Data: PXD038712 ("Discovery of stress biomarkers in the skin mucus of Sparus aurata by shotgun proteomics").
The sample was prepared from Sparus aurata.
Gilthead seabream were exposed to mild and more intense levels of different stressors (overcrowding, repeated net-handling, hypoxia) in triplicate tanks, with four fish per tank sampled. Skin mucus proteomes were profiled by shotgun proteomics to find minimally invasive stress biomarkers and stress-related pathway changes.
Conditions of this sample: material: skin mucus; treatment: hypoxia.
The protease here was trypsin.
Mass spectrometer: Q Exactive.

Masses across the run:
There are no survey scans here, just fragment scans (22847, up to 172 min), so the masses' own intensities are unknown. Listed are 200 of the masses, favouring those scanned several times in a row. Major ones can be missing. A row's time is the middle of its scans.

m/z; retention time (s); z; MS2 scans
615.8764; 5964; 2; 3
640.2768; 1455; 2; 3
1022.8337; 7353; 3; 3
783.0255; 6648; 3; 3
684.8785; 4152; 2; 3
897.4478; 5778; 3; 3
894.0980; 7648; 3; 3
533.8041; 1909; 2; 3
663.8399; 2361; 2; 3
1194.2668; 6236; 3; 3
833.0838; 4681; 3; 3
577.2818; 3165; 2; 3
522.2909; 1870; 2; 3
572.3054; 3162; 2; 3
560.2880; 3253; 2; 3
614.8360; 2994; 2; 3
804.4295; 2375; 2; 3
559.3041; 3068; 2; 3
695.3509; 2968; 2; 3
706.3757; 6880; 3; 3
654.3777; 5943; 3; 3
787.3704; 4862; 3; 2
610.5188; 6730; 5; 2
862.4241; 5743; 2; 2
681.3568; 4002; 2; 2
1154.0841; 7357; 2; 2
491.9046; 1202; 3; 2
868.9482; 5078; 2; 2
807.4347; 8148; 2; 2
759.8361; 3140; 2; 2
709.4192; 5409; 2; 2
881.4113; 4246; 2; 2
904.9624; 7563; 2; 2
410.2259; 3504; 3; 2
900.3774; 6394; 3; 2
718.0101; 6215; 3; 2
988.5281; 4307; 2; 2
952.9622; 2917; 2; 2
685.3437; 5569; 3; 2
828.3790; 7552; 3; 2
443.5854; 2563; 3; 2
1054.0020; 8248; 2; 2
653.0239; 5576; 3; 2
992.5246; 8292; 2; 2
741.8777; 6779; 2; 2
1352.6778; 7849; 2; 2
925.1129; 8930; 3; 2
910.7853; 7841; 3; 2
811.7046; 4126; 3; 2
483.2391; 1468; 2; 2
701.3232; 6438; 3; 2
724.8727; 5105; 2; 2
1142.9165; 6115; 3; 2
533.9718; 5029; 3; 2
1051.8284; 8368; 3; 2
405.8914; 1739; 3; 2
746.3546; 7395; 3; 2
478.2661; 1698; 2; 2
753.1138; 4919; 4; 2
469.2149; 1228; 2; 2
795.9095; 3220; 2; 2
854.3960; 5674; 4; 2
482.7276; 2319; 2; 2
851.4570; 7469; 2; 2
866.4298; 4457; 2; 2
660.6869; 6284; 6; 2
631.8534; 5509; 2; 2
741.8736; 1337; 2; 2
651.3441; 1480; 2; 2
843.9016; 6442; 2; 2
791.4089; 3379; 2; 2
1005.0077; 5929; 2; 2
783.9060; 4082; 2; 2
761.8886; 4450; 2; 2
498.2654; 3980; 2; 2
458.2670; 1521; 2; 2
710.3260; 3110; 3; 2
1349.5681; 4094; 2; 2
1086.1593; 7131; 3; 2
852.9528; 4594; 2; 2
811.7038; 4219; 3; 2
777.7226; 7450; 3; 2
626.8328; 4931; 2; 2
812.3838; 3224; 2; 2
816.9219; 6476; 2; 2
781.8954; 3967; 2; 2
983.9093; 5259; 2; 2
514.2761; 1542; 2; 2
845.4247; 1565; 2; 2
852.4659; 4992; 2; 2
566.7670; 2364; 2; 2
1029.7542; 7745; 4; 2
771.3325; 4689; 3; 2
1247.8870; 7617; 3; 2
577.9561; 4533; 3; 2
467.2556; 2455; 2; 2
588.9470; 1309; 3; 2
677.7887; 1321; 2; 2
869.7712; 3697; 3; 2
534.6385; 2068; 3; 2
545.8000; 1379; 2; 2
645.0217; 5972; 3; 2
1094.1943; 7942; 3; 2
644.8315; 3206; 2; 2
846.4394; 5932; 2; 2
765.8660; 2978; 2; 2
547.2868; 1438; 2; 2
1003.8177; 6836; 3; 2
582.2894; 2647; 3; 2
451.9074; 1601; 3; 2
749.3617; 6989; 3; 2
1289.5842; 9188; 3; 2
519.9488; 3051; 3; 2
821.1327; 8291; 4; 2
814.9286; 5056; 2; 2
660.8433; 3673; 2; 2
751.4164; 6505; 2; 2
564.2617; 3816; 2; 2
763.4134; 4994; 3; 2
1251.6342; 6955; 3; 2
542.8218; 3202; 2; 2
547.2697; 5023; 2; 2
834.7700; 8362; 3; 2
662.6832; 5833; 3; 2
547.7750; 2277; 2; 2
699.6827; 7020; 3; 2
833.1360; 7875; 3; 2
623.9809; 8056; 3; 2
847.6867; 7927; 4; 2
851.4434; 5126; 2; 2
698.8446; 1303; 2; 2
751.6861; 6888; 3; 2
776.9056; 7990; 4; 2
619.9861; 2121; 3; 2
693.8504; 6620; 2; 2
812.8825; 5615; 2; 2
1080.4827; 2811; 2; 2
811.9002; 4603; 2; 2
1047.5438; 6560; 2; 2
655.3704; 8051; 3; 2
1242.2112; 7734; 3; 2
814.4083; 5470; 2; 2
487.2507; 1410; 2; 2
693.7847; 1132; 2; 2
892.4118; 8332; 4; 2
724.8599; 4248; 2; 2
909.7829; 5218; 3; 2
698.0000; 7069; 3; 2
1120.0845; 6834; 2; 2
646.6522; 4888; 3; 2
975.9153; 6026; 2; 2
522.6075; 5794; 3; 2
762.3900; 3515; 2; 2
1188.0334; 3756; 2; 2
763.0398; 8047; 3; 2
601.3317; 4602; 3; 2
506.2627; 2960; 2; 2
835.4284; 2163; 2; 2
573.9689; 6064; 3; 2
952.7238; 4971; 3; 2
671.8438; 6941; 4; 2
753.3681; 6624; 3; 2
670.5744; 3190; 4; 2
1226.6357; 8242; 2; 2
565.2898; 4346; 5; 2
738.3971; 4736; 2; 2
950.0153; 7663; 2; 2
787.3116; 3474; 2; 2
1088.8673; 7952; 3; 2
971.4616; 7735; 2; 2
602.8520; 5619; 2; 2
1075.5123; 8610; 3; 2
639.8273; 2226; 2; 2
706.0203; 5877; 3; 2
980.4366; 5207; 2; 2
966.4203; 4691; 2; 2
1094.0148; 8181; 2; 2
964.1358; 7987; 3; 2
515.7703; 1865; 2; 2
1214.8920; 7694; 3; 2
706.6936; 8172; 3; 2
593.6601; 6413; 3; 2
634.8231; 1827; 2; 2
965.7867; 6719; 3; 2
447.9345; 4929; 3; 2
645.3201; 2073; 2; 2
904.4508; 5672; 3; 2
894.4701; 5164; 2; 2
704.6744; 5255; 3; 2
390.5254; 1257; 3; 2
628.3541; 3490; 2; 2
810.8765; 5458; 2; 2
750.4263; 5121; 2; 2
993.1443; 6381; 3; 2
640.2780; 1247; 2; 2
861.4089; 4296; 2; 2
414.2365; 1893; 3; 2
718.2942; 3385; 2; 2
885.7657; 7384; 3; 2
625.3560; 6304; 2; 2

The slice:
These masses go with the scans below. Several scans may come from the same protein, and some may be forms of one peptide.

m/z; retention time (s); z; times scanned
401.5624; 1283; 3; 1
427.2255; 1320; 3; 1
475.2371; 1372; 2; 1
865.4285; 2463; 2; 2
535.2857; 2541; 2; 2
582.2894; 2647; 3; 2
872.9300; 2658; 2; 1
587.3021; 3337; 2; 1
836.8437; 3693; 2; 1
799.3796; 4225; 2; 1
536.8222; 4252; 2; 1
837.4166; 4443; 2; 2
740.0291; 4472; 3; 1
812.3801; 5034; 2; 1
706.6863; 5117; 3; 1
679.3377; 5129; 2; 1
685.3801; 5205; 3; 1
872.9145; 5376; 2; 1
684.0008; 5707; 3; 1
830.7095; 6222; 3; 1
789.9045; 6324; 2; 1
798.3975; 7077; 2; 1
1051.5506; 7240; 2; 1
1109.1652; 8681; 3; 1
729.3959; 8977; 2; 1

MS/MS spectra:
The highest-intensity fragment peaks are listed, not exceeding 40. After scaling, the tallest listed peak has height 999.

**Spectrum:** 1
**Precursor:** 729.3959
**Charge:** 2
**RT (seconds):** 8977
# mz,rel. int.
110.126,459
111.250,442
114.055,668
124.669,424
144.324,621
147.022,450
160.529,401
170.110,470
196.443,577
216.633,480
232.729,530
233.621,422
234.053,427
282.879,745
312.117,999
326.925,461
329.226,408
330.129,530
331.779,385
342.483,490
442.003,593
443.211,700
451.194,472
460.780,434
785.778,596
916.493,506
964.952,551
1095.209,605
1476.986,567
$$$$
Interpreted peaks: y9 = 916.493, b1 = 114.055, b3 = 330.129, b4 = 443.211, b3-H2O = 312.117
Call: (ac)-ATDLVAQLADSLAK
Reliability: fairly high, 90%
Could also be: nothing close

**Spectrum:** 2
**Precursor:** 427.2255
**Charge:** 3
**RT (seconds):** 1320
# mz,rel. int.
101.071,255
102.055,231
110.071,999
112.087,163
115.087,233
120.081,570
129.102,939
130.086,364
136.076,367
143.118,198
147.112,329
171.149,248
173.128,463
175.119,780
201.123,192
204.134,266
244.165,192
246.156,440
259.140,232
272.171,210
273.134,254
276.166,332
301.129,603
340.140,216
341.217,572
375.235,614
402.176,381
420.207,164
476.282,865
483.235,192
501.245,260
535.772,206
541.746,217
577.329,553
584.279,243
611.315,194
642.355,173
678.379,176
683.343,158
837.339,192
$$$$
Interpreted peaks: y1 = 175.119, y2 = 276.166, y3 = 375.235, y4 = 476.282, y5 = 577.329, y6 = 678.379, b2 = 301.129, b3 = 402.176, b4 = 501.245, y2-NH3 = 259.140, b4-H2O = 483.235, b5-H2O = 584.279, a2 = 273.134, internal-TV-CO = 173.128, internal-TV = 201.123, Imm-H = 110.071, Imm-R-NH3 = 112.087, Imm-Y = 136.076
Call: HYTVTTTTVTR
Reliability: high, 99%
Could also be: nothing close

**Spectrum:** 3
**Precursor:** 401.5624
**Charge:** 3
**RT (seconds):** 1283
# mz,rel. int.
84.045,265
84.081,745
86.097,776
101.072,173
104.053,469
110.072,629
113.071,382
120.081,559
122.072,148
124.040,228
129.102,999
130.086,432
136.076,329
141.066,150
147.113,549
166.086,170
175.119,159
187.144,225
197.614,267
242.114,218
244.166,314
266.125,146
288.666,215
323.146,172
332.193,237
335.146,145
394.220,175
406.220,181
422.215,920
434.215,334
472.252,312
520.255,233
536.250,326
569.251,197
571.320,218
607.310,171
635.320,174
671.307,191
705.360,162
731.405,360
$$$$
Interpreted peaks: y1 = 147.113, y7 = 731.405, y1-NH3 = 130.086, b9-NH3++ = 406.220, a2 = 129.102, Imm-K-NH3 = 84.081, Imm-L/I = 86.097
Call: VGTTIGGNKLDK
Reliability: low, 60%
Could also be: nothing close

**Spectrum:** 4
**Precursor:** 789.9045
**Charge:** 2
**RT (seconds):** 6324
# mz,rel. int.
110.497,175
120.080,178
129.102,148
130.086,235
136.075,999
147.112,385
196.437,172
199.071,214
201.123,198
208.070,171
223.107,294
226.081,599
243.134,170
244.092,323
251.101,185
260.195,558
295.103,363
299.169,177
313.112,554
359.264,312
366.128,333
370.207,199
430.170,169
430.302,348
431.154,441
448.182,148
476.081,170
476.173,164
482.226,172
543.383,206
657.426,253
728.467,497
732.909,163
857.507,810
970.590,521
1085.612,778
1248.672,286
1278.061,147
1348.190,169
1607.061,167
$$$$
Interpreted peaks: y1 = 147.112, y2 = 260.195, y3 = 359.264, y4 = 430.302, y5 = 543.383, y6 = 657.426, y7 = 728.467, y8 = 857.507, y9 = 970.590, y10 = 1085.612, y11 = 1248.672, b2 = 244.092, y1-H2O = 129.102, y1-NH3 = 130.086, b2-H2O = 226.081, b3-H2O = 313.112, b4-H2O = 476.173, internal-SY-CO = 223.107, internal-LE = 243.134, internal-SY = 251.101, internal-ANL = 299.169, internal-SYD = 366.128, internal-ANLA = 370.207, Imm-Y = 136.075
Call: ENSYDLEANLAVLK
Reliability: high, 99%
Could also be: nothing close

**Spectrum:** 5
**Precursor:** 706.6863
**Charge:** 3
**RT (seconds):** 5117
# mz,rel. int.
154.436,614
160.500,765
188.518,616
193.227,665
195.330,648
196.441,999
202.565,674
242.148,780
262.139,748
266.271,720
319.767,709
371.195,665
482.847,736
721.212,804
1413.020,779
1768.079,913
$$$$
Interpreted peaks: y2 = 262.139, b2 = 242.148, b3 = 371.195
Call: IQELTDEEAEKLQSELDK
Reliability: low, 60%
Could also be: nothing close

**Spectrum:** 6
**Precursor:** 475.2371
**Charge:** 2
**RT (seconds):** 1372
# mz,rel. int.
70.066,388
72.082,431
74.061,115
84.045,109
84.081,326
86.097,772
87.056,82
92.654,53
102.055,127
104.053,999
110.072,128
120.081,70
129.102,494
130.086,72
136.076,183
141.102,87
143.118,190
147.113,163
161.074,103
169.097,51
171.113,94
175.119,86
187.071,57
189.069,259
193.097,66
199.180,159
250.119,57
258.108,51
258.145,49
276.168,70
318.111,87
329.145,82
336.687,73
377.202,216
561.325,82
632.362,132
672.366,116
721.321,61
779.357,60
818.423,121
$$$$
Interpreted peaks: y1 = 147.113, y3 = 377.202, y5 = 561.325, y6 = 632.362, y8 = 818.423, b2 = 189.069, b3 = 318.111, y1-H2O = 129.102, y1-NH3 = 130.086, y2-H2O = 258.145, a2 = 161.074, internal-GE = 187.071, internal-GEA = 258.108, internal-GEAA = 329.145, Imm-T = 74.061, Imm-E-H2O = 84.045, Imm-K-NH3 = 84.081, Imm-L/I = 86.097, Imm-E = 102.055, Imm-M = 104.053
Call: MGEAAITEK
Reliability: high, 99%
Could also be: nothing close

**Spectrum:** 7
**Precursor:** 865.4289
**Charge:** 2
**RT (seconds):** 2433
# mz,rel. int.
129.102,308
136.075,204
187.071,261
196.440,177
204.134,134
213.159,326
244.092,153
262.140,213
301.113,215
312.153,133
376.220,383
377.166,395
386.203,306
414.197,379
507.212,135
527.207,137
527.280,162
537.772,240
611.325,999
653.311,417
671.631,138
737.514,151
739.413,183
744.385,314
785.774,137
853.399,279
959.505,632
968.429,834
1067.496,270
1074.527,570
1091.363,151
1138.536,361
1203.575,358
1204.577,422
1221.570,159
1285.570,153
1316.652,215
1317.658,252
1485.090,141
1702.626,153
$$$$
Interpreted peaks: y6 = 744.385, y10 = 1203.575, b11 = 1285.570, y10 M+1 = 1204.577
Call: QRIEC(cam)ADLNGQNRR
Reliability: low, 60%
Could also be: nothing close
Another precursor seems to contribute: GEADAM(ox)AVDGGEAYTAGK/2 at m/z 864.87, with b2 = 187.071, y2 = 204.134, y4 = 376.220, y9 = 853.399, y10 = 968.429, y11 = 1067.496, y12 = 1138.536

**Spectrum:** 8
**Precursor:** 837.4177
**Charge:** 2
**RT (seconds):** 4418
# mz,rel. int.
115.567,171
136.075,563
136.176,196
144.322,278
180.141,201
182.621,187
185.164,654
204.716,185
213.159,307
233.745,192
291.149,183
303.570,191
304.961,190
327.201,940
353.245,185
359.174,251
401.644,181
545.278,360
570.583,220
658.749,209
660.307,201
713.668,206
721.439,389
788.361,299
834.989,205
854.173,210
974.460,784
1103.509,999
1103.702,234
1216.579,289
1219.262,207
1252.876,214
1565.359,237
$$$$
Interpreted peaks: y4 = 545.278, y5 = 660.307, y6 = 788.361, y8 = 974.460, y9 = 1103.509, y10 = 1216.579, b2 = 213.159, b3 = 327.201, a2 = 185.164, internal-NML = 359.174
Call: LVNMLESVQDNQQR
Reliability: high, 99%
Could also be: nothing close

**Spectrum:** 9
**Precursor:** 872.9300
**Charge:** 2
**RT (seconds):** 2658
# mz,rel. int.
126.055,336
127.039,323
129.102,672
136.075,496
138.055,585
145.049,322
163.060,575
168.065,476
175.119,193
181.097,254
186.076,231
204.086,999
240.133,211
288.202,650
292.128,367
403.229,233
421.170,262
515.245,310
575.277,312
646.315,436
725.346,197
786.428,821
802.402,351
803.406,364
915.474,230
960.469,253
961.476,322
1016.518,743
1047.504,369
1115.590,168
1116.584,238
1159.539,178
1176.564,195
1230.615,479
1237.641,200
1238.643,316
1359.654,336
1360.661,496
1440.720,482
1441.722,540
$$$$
Interpreted peaks: y1 = 175.119, y2 = 288.202, y7 = 786.428, y8 = 915.474, y9 = 1016.518, y10 = 1115.590, y11 = 1230.615, y12 = 1359.654, b5 = 515.245, y12 M+1 = 1360.661
Call: AGEKEDVTEPAVC(cam)ALR
Reliability: high, 99%
Could also be: nothing close
Another precursor seems to contribute: YQEM(ox)QSSAGVAGDDLR/2 at m/z 871.89, with b2 = 292.128, y3 = 403.229, b3 = 421.170, y5 = 575.277, y6 = 646.315, y8 = 802.402, y10 = 960.469, y11 = 1047.504

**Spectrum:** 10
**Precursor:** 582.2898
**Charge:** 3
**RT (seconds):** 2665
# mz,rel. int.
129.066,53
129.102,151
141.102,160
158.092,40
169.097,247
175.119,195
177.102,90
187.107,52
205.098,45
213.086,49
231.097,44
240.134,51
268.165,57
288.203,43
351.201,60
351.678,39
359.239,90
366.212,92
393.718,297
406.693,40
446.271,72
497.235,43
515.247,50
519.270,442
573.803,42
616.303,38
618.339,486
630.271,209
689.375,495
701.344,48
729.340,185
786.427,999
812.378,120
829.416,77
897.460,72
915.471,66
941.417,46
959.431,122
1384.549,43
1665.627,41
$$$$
The same neutral mass as scan 9, at another charge and at about the same time. Recurring here: that scan's b5, y1, y2, y7 and y8.
Interpreted peaks: y1 = 175.119, y2 = 288.203, y3 = 359.239, y4 = 519.270, y5 = 618.339, y6 = 689.375, y7 = 786.427, y7++ = 393.718, y8 = 915.471, b2 = 129.066, b5 = 515.247, b6 = 630.271, b7 = 729.340, b9 = 959.431, y1-NH3 = 158.092, y8-H2O = 897.460, b5-H2O = 497.235, b8-H2O = 812.378, b8-H2O++ = 406.693, b9-H2O = 941.417, a7 = 701.344, internal-PA-CO = 141.102, internal-PA = 169.097, internal-TE-H2O = 213.086, internal-TE = 231.097, internal-PAV = 268.165
Call: AGEKEDVTEPAVC(cam)ALR
Reliability: high, 99%
Could also be: nothing close

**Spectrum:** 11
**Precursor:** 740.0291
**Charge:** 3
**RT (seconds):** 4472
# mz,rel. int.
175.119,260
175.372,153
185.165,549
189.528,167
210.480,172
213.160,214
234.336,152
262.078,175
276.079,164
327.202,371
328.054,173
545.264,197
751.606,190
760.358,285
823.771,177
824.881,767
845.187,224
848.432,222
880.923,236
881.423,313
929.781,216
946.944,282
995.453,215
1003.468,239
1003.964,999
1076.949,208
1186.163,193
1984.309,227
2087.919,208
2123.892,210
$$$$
Interpreted peaks: y1 = 175.119, y8++ = 545.264, y14++ = 880.923, y16++ = 1003.468, b2 = 213.160, b3 = 327.202, a2 = 185.165, y14++ M+1 = 881.423
Call: LVNMLESVQDNQQRMEQR
Reliability: fairly high, 90%
Could also be: nothing close

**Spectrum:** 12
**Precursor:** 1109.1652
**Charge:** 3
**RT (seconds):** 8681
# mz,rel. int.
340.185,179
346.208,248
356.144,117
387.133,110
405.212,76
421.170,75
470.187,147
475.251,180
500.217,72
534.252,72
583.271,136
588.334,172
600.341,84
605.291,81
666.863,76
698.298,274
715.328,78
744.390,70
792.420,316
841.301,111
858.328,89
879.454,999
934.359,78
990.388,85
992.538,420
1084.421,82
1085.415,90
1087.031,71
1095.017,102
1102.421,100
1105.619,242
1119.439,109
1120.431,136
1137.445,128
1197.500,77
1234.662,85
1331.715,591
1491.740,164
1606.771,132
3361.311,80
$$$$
Interpreted peaks: y3 = 346.208, y4 = 475.251, y5 = 588.334, y7 = 792.420, y8 = 879.454, y9 = 992.538, y10 = 1105.619, y11 = 1234.662, y12 = 1331.715, y13 = 1491.740, y14 = 1606.771, y19++ = 1095.017, b4 = 421.170, b10 = 1137.445, b9-H2O = 990.388, b10-H2O = 1119.439, internal-PEL = 340.185, internal-EPE = 356.144, internal-C(cam)PE = 387.133, internal-ISGF = 405.212, internal-PEEN = 470.187, internal-C(cam)PEL = 500.217, internal-PEENL = 583.271, internal-PEENLD = 698.298
Call: GFTDADNTWEPEENLDC(cam)PELISGFLEAQK
Reliability: fairly high, 90%
Could also be: nothing close

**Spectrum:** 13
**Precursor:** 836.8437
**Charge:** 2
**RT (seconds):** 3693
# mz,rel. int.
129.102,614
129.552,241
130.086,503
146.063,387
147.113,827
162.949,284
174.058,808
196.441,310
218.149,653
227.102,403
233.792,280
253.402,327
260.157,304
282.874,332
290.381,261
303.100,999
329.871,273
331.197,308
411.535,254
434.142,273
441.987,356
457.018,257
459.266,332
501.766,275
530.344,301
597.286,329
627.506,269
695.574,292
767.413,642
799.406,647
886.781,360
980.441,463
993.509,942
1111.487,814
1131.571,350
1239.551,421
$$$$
Interpreted peaks: y1 = 147.113, y2 = 218.149, y9 = 980.441, y10 = 1111.487, y11 = 1239.551, b1 = 174.058, b2 = 303.100, b3 = 434.142, y1-H2O = 129.102, y1-NH3 = 130.086, a1 = 146.063
Call: (ac)-MEMQMGERDSSMAK
Reliability: high, 99%
Could also be: nothing close

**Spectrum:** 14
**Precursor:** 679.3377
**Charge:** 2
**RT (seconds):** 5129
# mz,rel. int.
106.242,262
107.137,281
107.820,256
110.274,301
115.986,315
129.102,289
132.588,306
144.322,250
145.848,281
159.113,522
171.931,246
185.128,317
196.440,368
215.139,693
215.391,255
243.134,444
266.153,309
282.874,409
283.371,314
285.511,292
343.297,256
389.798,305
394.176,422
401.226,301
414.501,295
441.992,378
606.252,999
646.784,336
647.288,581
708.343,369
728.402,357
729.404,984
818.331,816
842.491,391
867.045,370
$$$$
Interpreted peaks: y3 = 394.176, y5 = 606.252, y7 = 818.331, b2 = 243.134, y1-H2O = 129.102, a2 = 215.139
Call: ELLALPDPDC(cam)SK
Reliability: fairly high, 90%
Could also be: nothing close

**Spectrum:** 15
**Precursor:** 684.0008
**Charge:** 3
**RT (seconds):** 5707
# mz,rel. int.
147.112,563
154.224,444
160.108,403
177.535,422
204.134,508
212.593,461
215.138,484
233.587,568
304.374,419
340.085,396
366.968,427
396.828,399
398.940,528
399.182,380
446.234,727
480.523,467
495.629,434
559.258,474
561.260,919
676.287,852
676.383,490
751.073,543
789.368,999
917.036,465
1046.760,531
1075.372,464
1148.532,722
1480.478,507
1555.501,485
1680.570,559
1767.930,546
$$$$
Interpreted peaks: y1 = 147.112, y2 = 204.134, y5 = 446.234, y6 = 561.260, y7 = 676.287, y8 = 789.368, b9 = 1148.532, a2 = 215.138
Call: ELLVRDDC(cam)FILDN(deam)GANGK
Reliability: medium, 80%
Could also be: ELLVRDDC(cam)FILDNGAN(deam)GK (very low, 10%)
Localization is not certain.

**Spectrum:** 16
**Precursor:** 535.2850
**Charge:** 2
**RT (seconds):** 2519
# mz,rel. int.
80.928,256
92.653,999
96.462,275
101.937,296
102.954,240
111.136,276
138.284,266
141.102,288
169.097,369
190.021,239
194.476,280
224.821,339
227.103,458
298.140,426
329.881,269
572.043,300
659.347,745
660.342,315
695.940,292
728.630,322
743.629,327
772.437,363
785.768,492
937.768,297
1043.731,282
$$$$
Interpreted peaks: y7 = 659.347, y8 = 772.437, b2 = 169.097, b3 = 298.140, a2 = 141.102
Call: APEIGGEALGR
Reliability: fairly high, 90%
Could also be: nothing close

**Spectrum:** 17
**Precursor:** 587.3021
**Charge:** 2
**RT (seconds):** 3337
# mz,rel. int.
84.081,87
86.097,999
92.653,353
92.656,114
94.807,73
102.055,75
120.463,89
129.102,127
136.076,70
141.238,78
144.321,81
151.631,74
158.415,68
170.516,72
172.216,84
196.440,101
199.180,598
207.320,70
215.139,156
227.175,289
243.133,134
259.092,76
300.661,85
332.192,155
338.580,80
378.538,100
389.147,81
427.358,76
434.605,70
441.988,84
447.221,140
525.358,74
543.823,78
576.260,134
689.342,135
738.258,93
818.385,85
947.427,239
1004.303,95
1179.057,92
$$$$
Interpreted peaks: y3 = 332.192, y4 = 447.221, y5 = 576.260, y6 = 689.342, y7 = 818.385, y8 = 947.427, b2 = 227.175, y1-H2O = 129.102, a2 = 199.180, internal-LE-CO = 215.139, internal-LE = 243.133, internal-EE = 259.092, Imm-K-NH3 = 84.081, Imm-L/I = 86.097, Imm-E = 102.055
Call: LLEELEDGQK
Reliability: high, 99%
Could also be: nothing close

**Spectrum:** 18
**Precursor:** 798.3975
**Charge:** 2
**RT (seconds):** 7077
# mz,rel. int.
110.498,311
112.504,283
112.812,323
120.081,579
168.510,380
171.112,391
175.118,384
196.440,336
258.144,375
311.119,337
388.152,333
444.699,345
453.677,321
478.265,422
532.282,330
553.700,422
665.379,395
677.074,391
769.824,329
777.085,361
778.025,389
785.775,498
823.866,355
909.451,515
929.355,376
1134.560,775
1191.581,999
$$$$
Interpreted peaks: y1 = 175.118, y5 = 665.379, y7 = 909.451, y9 = 1134.560, y10 = 1191.581, b2 = 171.112, b3 = 258.144, Imm-F = 120.081
Call: IGSFGPQEDVLFMR
Reliability: high, 99%
Could also be: nothing close

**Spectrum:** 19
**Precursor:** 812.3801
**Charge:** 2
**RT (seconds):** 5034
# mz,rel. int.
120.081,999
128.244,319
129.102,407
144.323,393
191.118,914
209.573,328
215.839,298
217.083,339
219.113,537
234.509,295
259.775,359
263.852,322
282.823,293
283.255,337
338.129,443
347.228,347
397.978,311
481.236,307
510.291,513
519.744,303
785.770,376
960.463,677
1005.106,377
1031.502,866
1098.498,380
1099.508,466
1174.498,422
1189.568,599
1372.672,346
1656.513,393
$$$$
Interpreted peaks: y3 = 347.228, y4 = 510.291, y8 = 960.463, y9 = 1031.502, y11 = 1189.568, b2 = 219.113, y1-H2O = 129.102, a2 = 191.118, internal-SE = 217.083, Imm-F = 120.081
Call: AFSEGTASTFDYSLK
Reliability: fairly high, 90%
Could also be: nothing close

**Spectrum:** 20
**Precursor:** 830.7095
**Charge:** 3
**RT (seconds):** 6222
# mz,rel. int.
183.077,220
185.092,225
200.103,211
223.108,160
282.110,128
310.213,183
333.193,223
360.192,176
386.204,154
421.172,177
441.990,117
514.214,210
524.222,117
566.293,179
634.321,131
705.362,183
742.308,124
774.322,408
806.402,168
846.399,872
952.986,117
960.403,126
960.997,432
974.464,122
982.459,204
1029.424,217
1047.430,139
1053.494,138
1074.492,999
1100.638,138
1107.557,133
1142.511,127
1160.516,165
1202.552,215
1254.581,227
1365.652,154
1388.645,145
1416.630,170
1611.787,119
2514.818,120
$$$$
Interpreted peaks: y2 = 333.193, y5 = 634.321, y7 = 846.399, y9 = 1074.492, y11 = 1202.552, b6 = 774.322, b7 = 960.403, b8 = 1047.430, b8++ = 524.222, b9 = 1160.516, b12 = 1416.630, b8-H2O = 1029.424, b9-H2O = 1142.511, a12 = 1388.645, internal-SLQG = 386.204, internal-PDSVD = 514.214
Call: QRC(cam)EAEWSLQGAPMPDSVDWK
Reliability: fairly high, 90%
Could also be: nothing close

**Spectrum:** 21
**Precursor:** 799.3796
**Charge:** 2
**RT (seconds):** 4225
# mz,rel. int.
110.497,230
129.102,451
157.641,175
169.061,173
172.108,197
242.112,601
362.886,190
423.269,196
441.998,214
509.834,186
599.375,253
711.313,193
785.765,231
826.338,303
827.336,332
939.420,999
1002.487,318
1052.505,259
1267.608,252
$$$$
Interpreted peaks: y5 = 711.313, y6 = 826.338, y7 = 939.420, y8 = 1052.505, y10 = 1267.608, y1-H2O = 129.102, b3-H2O = 242.112
Call: SATANTILDQEC(cam)FK
Reliability: fairly high, 90%
Could also be: nothing close

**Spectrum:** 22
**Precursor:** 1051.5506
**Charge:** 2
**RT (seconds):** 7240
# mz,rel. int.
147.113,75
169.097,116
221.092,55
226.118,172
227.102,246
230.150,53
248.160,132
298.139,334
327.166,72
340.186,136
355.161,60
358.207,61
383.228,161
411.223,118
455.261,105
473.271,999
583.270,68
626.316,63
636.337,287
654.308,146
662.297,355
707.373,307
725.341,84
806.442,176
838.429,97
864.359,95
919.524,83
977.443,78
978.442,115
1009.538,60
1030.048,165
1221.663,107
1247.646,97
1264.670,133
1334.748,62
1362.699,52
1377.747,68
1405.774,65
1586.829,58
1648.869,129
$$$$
Interpreted peaks: y1 = 147.113, y2 = 248.160, y4 = 473.271, y5 = 636.337, y6 = 707.373, y7 = 806.442, y8 = 919.524, b2 = 169.097, b3 = 298.139, b4 = 411.223, b7 = 654.308, b8 = 725.341, b9 = 838.429, y2-H2O = 230.150, y3-H2O = 358.207, y4-H2O = 455.261, a4 = 383.228, a7 = 626.316, internal-PQ = 226.118, internal-PE = 227.102, internal-PQT = 327.166, internal-PEI = 340.186, internal-PEIGGE = 583.270
Call: APEIGGEALGRMLVAYPQTK picked at isotope +1
Reliability: fairly high, 90%
Could also be: nothing close

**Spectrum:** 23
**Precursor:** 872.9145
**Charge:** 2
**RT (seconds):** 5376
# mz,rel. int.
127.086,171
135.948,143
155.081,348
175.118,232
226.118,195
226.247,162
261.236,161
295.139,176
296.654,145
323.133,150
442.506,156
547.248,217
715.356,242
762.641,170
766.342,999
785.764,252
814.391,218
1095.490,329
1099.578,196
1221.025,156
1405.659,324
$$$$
Interpreted peaks: y6 = 766.342, y9 = 1095.490, y12 = 1405.659, b2 = 155.081, b3 = 226.118, b4-NH3 = 323.133, a2 = 127.086
Call: GPANPNVESIPFEDMK
Reliability: fairly high, 90%
Could also be: nothing close

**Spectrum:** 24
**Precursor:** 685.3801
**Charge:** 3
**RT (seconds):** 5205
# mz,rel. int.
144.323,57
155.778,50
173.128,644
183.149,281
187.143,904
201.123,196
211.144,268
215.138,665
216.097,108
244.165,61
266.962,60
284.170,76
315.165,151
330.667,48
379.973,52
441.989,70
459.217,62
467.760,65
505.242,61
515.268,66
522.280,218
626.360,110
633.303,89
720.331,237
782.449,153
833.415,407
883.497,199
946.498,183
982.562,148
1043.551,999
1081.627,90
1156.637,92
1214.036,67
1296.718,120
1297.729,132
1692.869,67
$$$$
Interpreted peaks: y2 = 284.170, y6 = 626.360, y8 = 782.449, y9 = 883.497, y10 = 982.562, y11 = 1081.627, y14 = 1296.718, b2 = 201.123, a2 = 173.128, internal-SGA = 216.097, internal-VSQ = 315.165, y14 M+1 = 1297.729
Call: TVSGVSQVSGAVVTGVTAVAHK
Reliability: fairly high, 90%
Could also be: nothing close

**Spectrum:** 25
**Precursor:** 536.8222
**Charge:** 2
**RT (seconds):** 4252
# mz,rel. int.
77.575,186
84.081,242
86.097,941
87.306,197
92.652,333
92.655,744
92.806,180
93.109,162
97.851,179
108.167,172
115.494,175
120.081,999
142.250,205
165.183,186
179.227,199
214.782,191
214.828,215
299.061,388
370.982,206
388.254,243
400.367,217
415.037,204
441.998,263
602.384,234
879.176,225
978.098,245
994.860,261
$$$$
Interpreted peaks: y4 = 388.254, y6 = 602.384, Imm-K-NH3 = 84.081, Imm-L/I = 86.097
Call: TAAAGVLTGLAK
Reliability: low, 60%
Could also be: nothing close

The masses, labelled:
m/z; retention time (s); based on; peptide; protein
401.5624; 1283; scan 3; VGTTIGGNKLDK (uncertain); PARP1, if the peptide is right
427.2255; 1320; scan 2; HYTVTTTTVTR; JUP
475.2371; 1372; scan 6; MGEAAITEK; NUDC
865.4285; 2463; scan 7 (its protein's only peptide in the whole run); QRIEC(cam)ADLNGQNRR (uncertain); LRP4, if the peptide is right (rests on one peptide)
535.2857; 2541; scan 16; APEIGGEALGR; Alpha-1 globin (Q19LH3)
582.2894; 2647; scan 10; AGEKEDVTEPAVC(cam)ALR; JUP
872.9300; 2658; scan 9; AGEKEDVTEPAVC(cam)ALR; JUP
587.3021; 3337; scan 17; LLEELEDGQK; Ubiquitin-conjugating enzyme E2 variant 1 (A0A671TQ49)
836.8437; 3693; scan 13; (ac)-MEMQMGERDSSMAK; JUP
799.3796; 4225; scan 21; SATANTILDQEC(cam)FK; Uncharacterized LOC115582431 (A0A671USS1)
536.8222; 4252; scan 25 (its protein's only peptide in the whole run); TAAAGVLTGLAK (uncertain); TMEM200A, if the peptide is right (rests on one peptide)
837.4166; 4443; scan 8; LVNMLESVQDNQQR; CAVIN2
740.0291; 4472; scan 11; LVNMLESVQDNQQRMEQR; CAVIN2
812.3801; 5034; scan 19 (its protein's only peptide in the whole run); AFSEGTASTFDYSLK; VPS13C (rests on one peptide)
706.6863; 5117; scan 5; IQELTDEEAEKLQSELDK (uncertain); NUDC, if the peptide is right
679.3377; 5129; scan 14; ELLALPDPDC(cam)SK; PGLS
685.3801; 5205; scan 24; TVSGVSQVSGAVVTGVTAVAHK; Alpha-synuclein-like (A0A671VE22)
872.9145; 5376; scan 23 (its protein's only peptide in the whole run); GPANPNVESIPFEDMK; ppp4r2b (rests on one peptide)
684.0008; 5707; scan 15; ELLVRDDC(cam)FILDN(deam)GANGK (site uncertain); CAPG
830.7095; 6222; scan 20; QRC(cam)EAEWSLQGAPMPDSVDWK; nccrp1
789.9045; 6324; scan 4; ENSYDLEANLAVLK; EIF3K
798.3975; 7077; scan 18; IGSFGPQEDVLFMR; ACACA
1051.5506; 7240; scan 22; APEIGGEALGRMLVAYPQTK picked at isotope +1; Alpha-1 globin (Q19LH3)
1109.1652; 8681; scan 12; GFTDADNTWEPEENLDC(cam)PELISGFLEAQK; CBX3
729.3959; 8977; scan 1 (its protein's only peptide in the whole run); (ac)-ATDLVAQLADSLAK; RANGAP1 (rests on one peptide)

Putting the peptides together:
- Scans 2, 9, 10 and 13: 3 peptides of Junction plakoglobin a (JUP, A0A671TTF4). These scans cover residues 1-14, 48-58 and 432-447 of its 724 residues.
- Scans 8 and 11: 2 peptides of Caveolae associated protein 2a (CAVIN2, A0A671W2Q9). These scans cover residues 90-107 of its 503 residues.
- Scans 16 and 22: 2 peptides of Alpha-1 globin (LOC115576217, Q19LH3). These scans cover residues 22-41 of its 144 residues.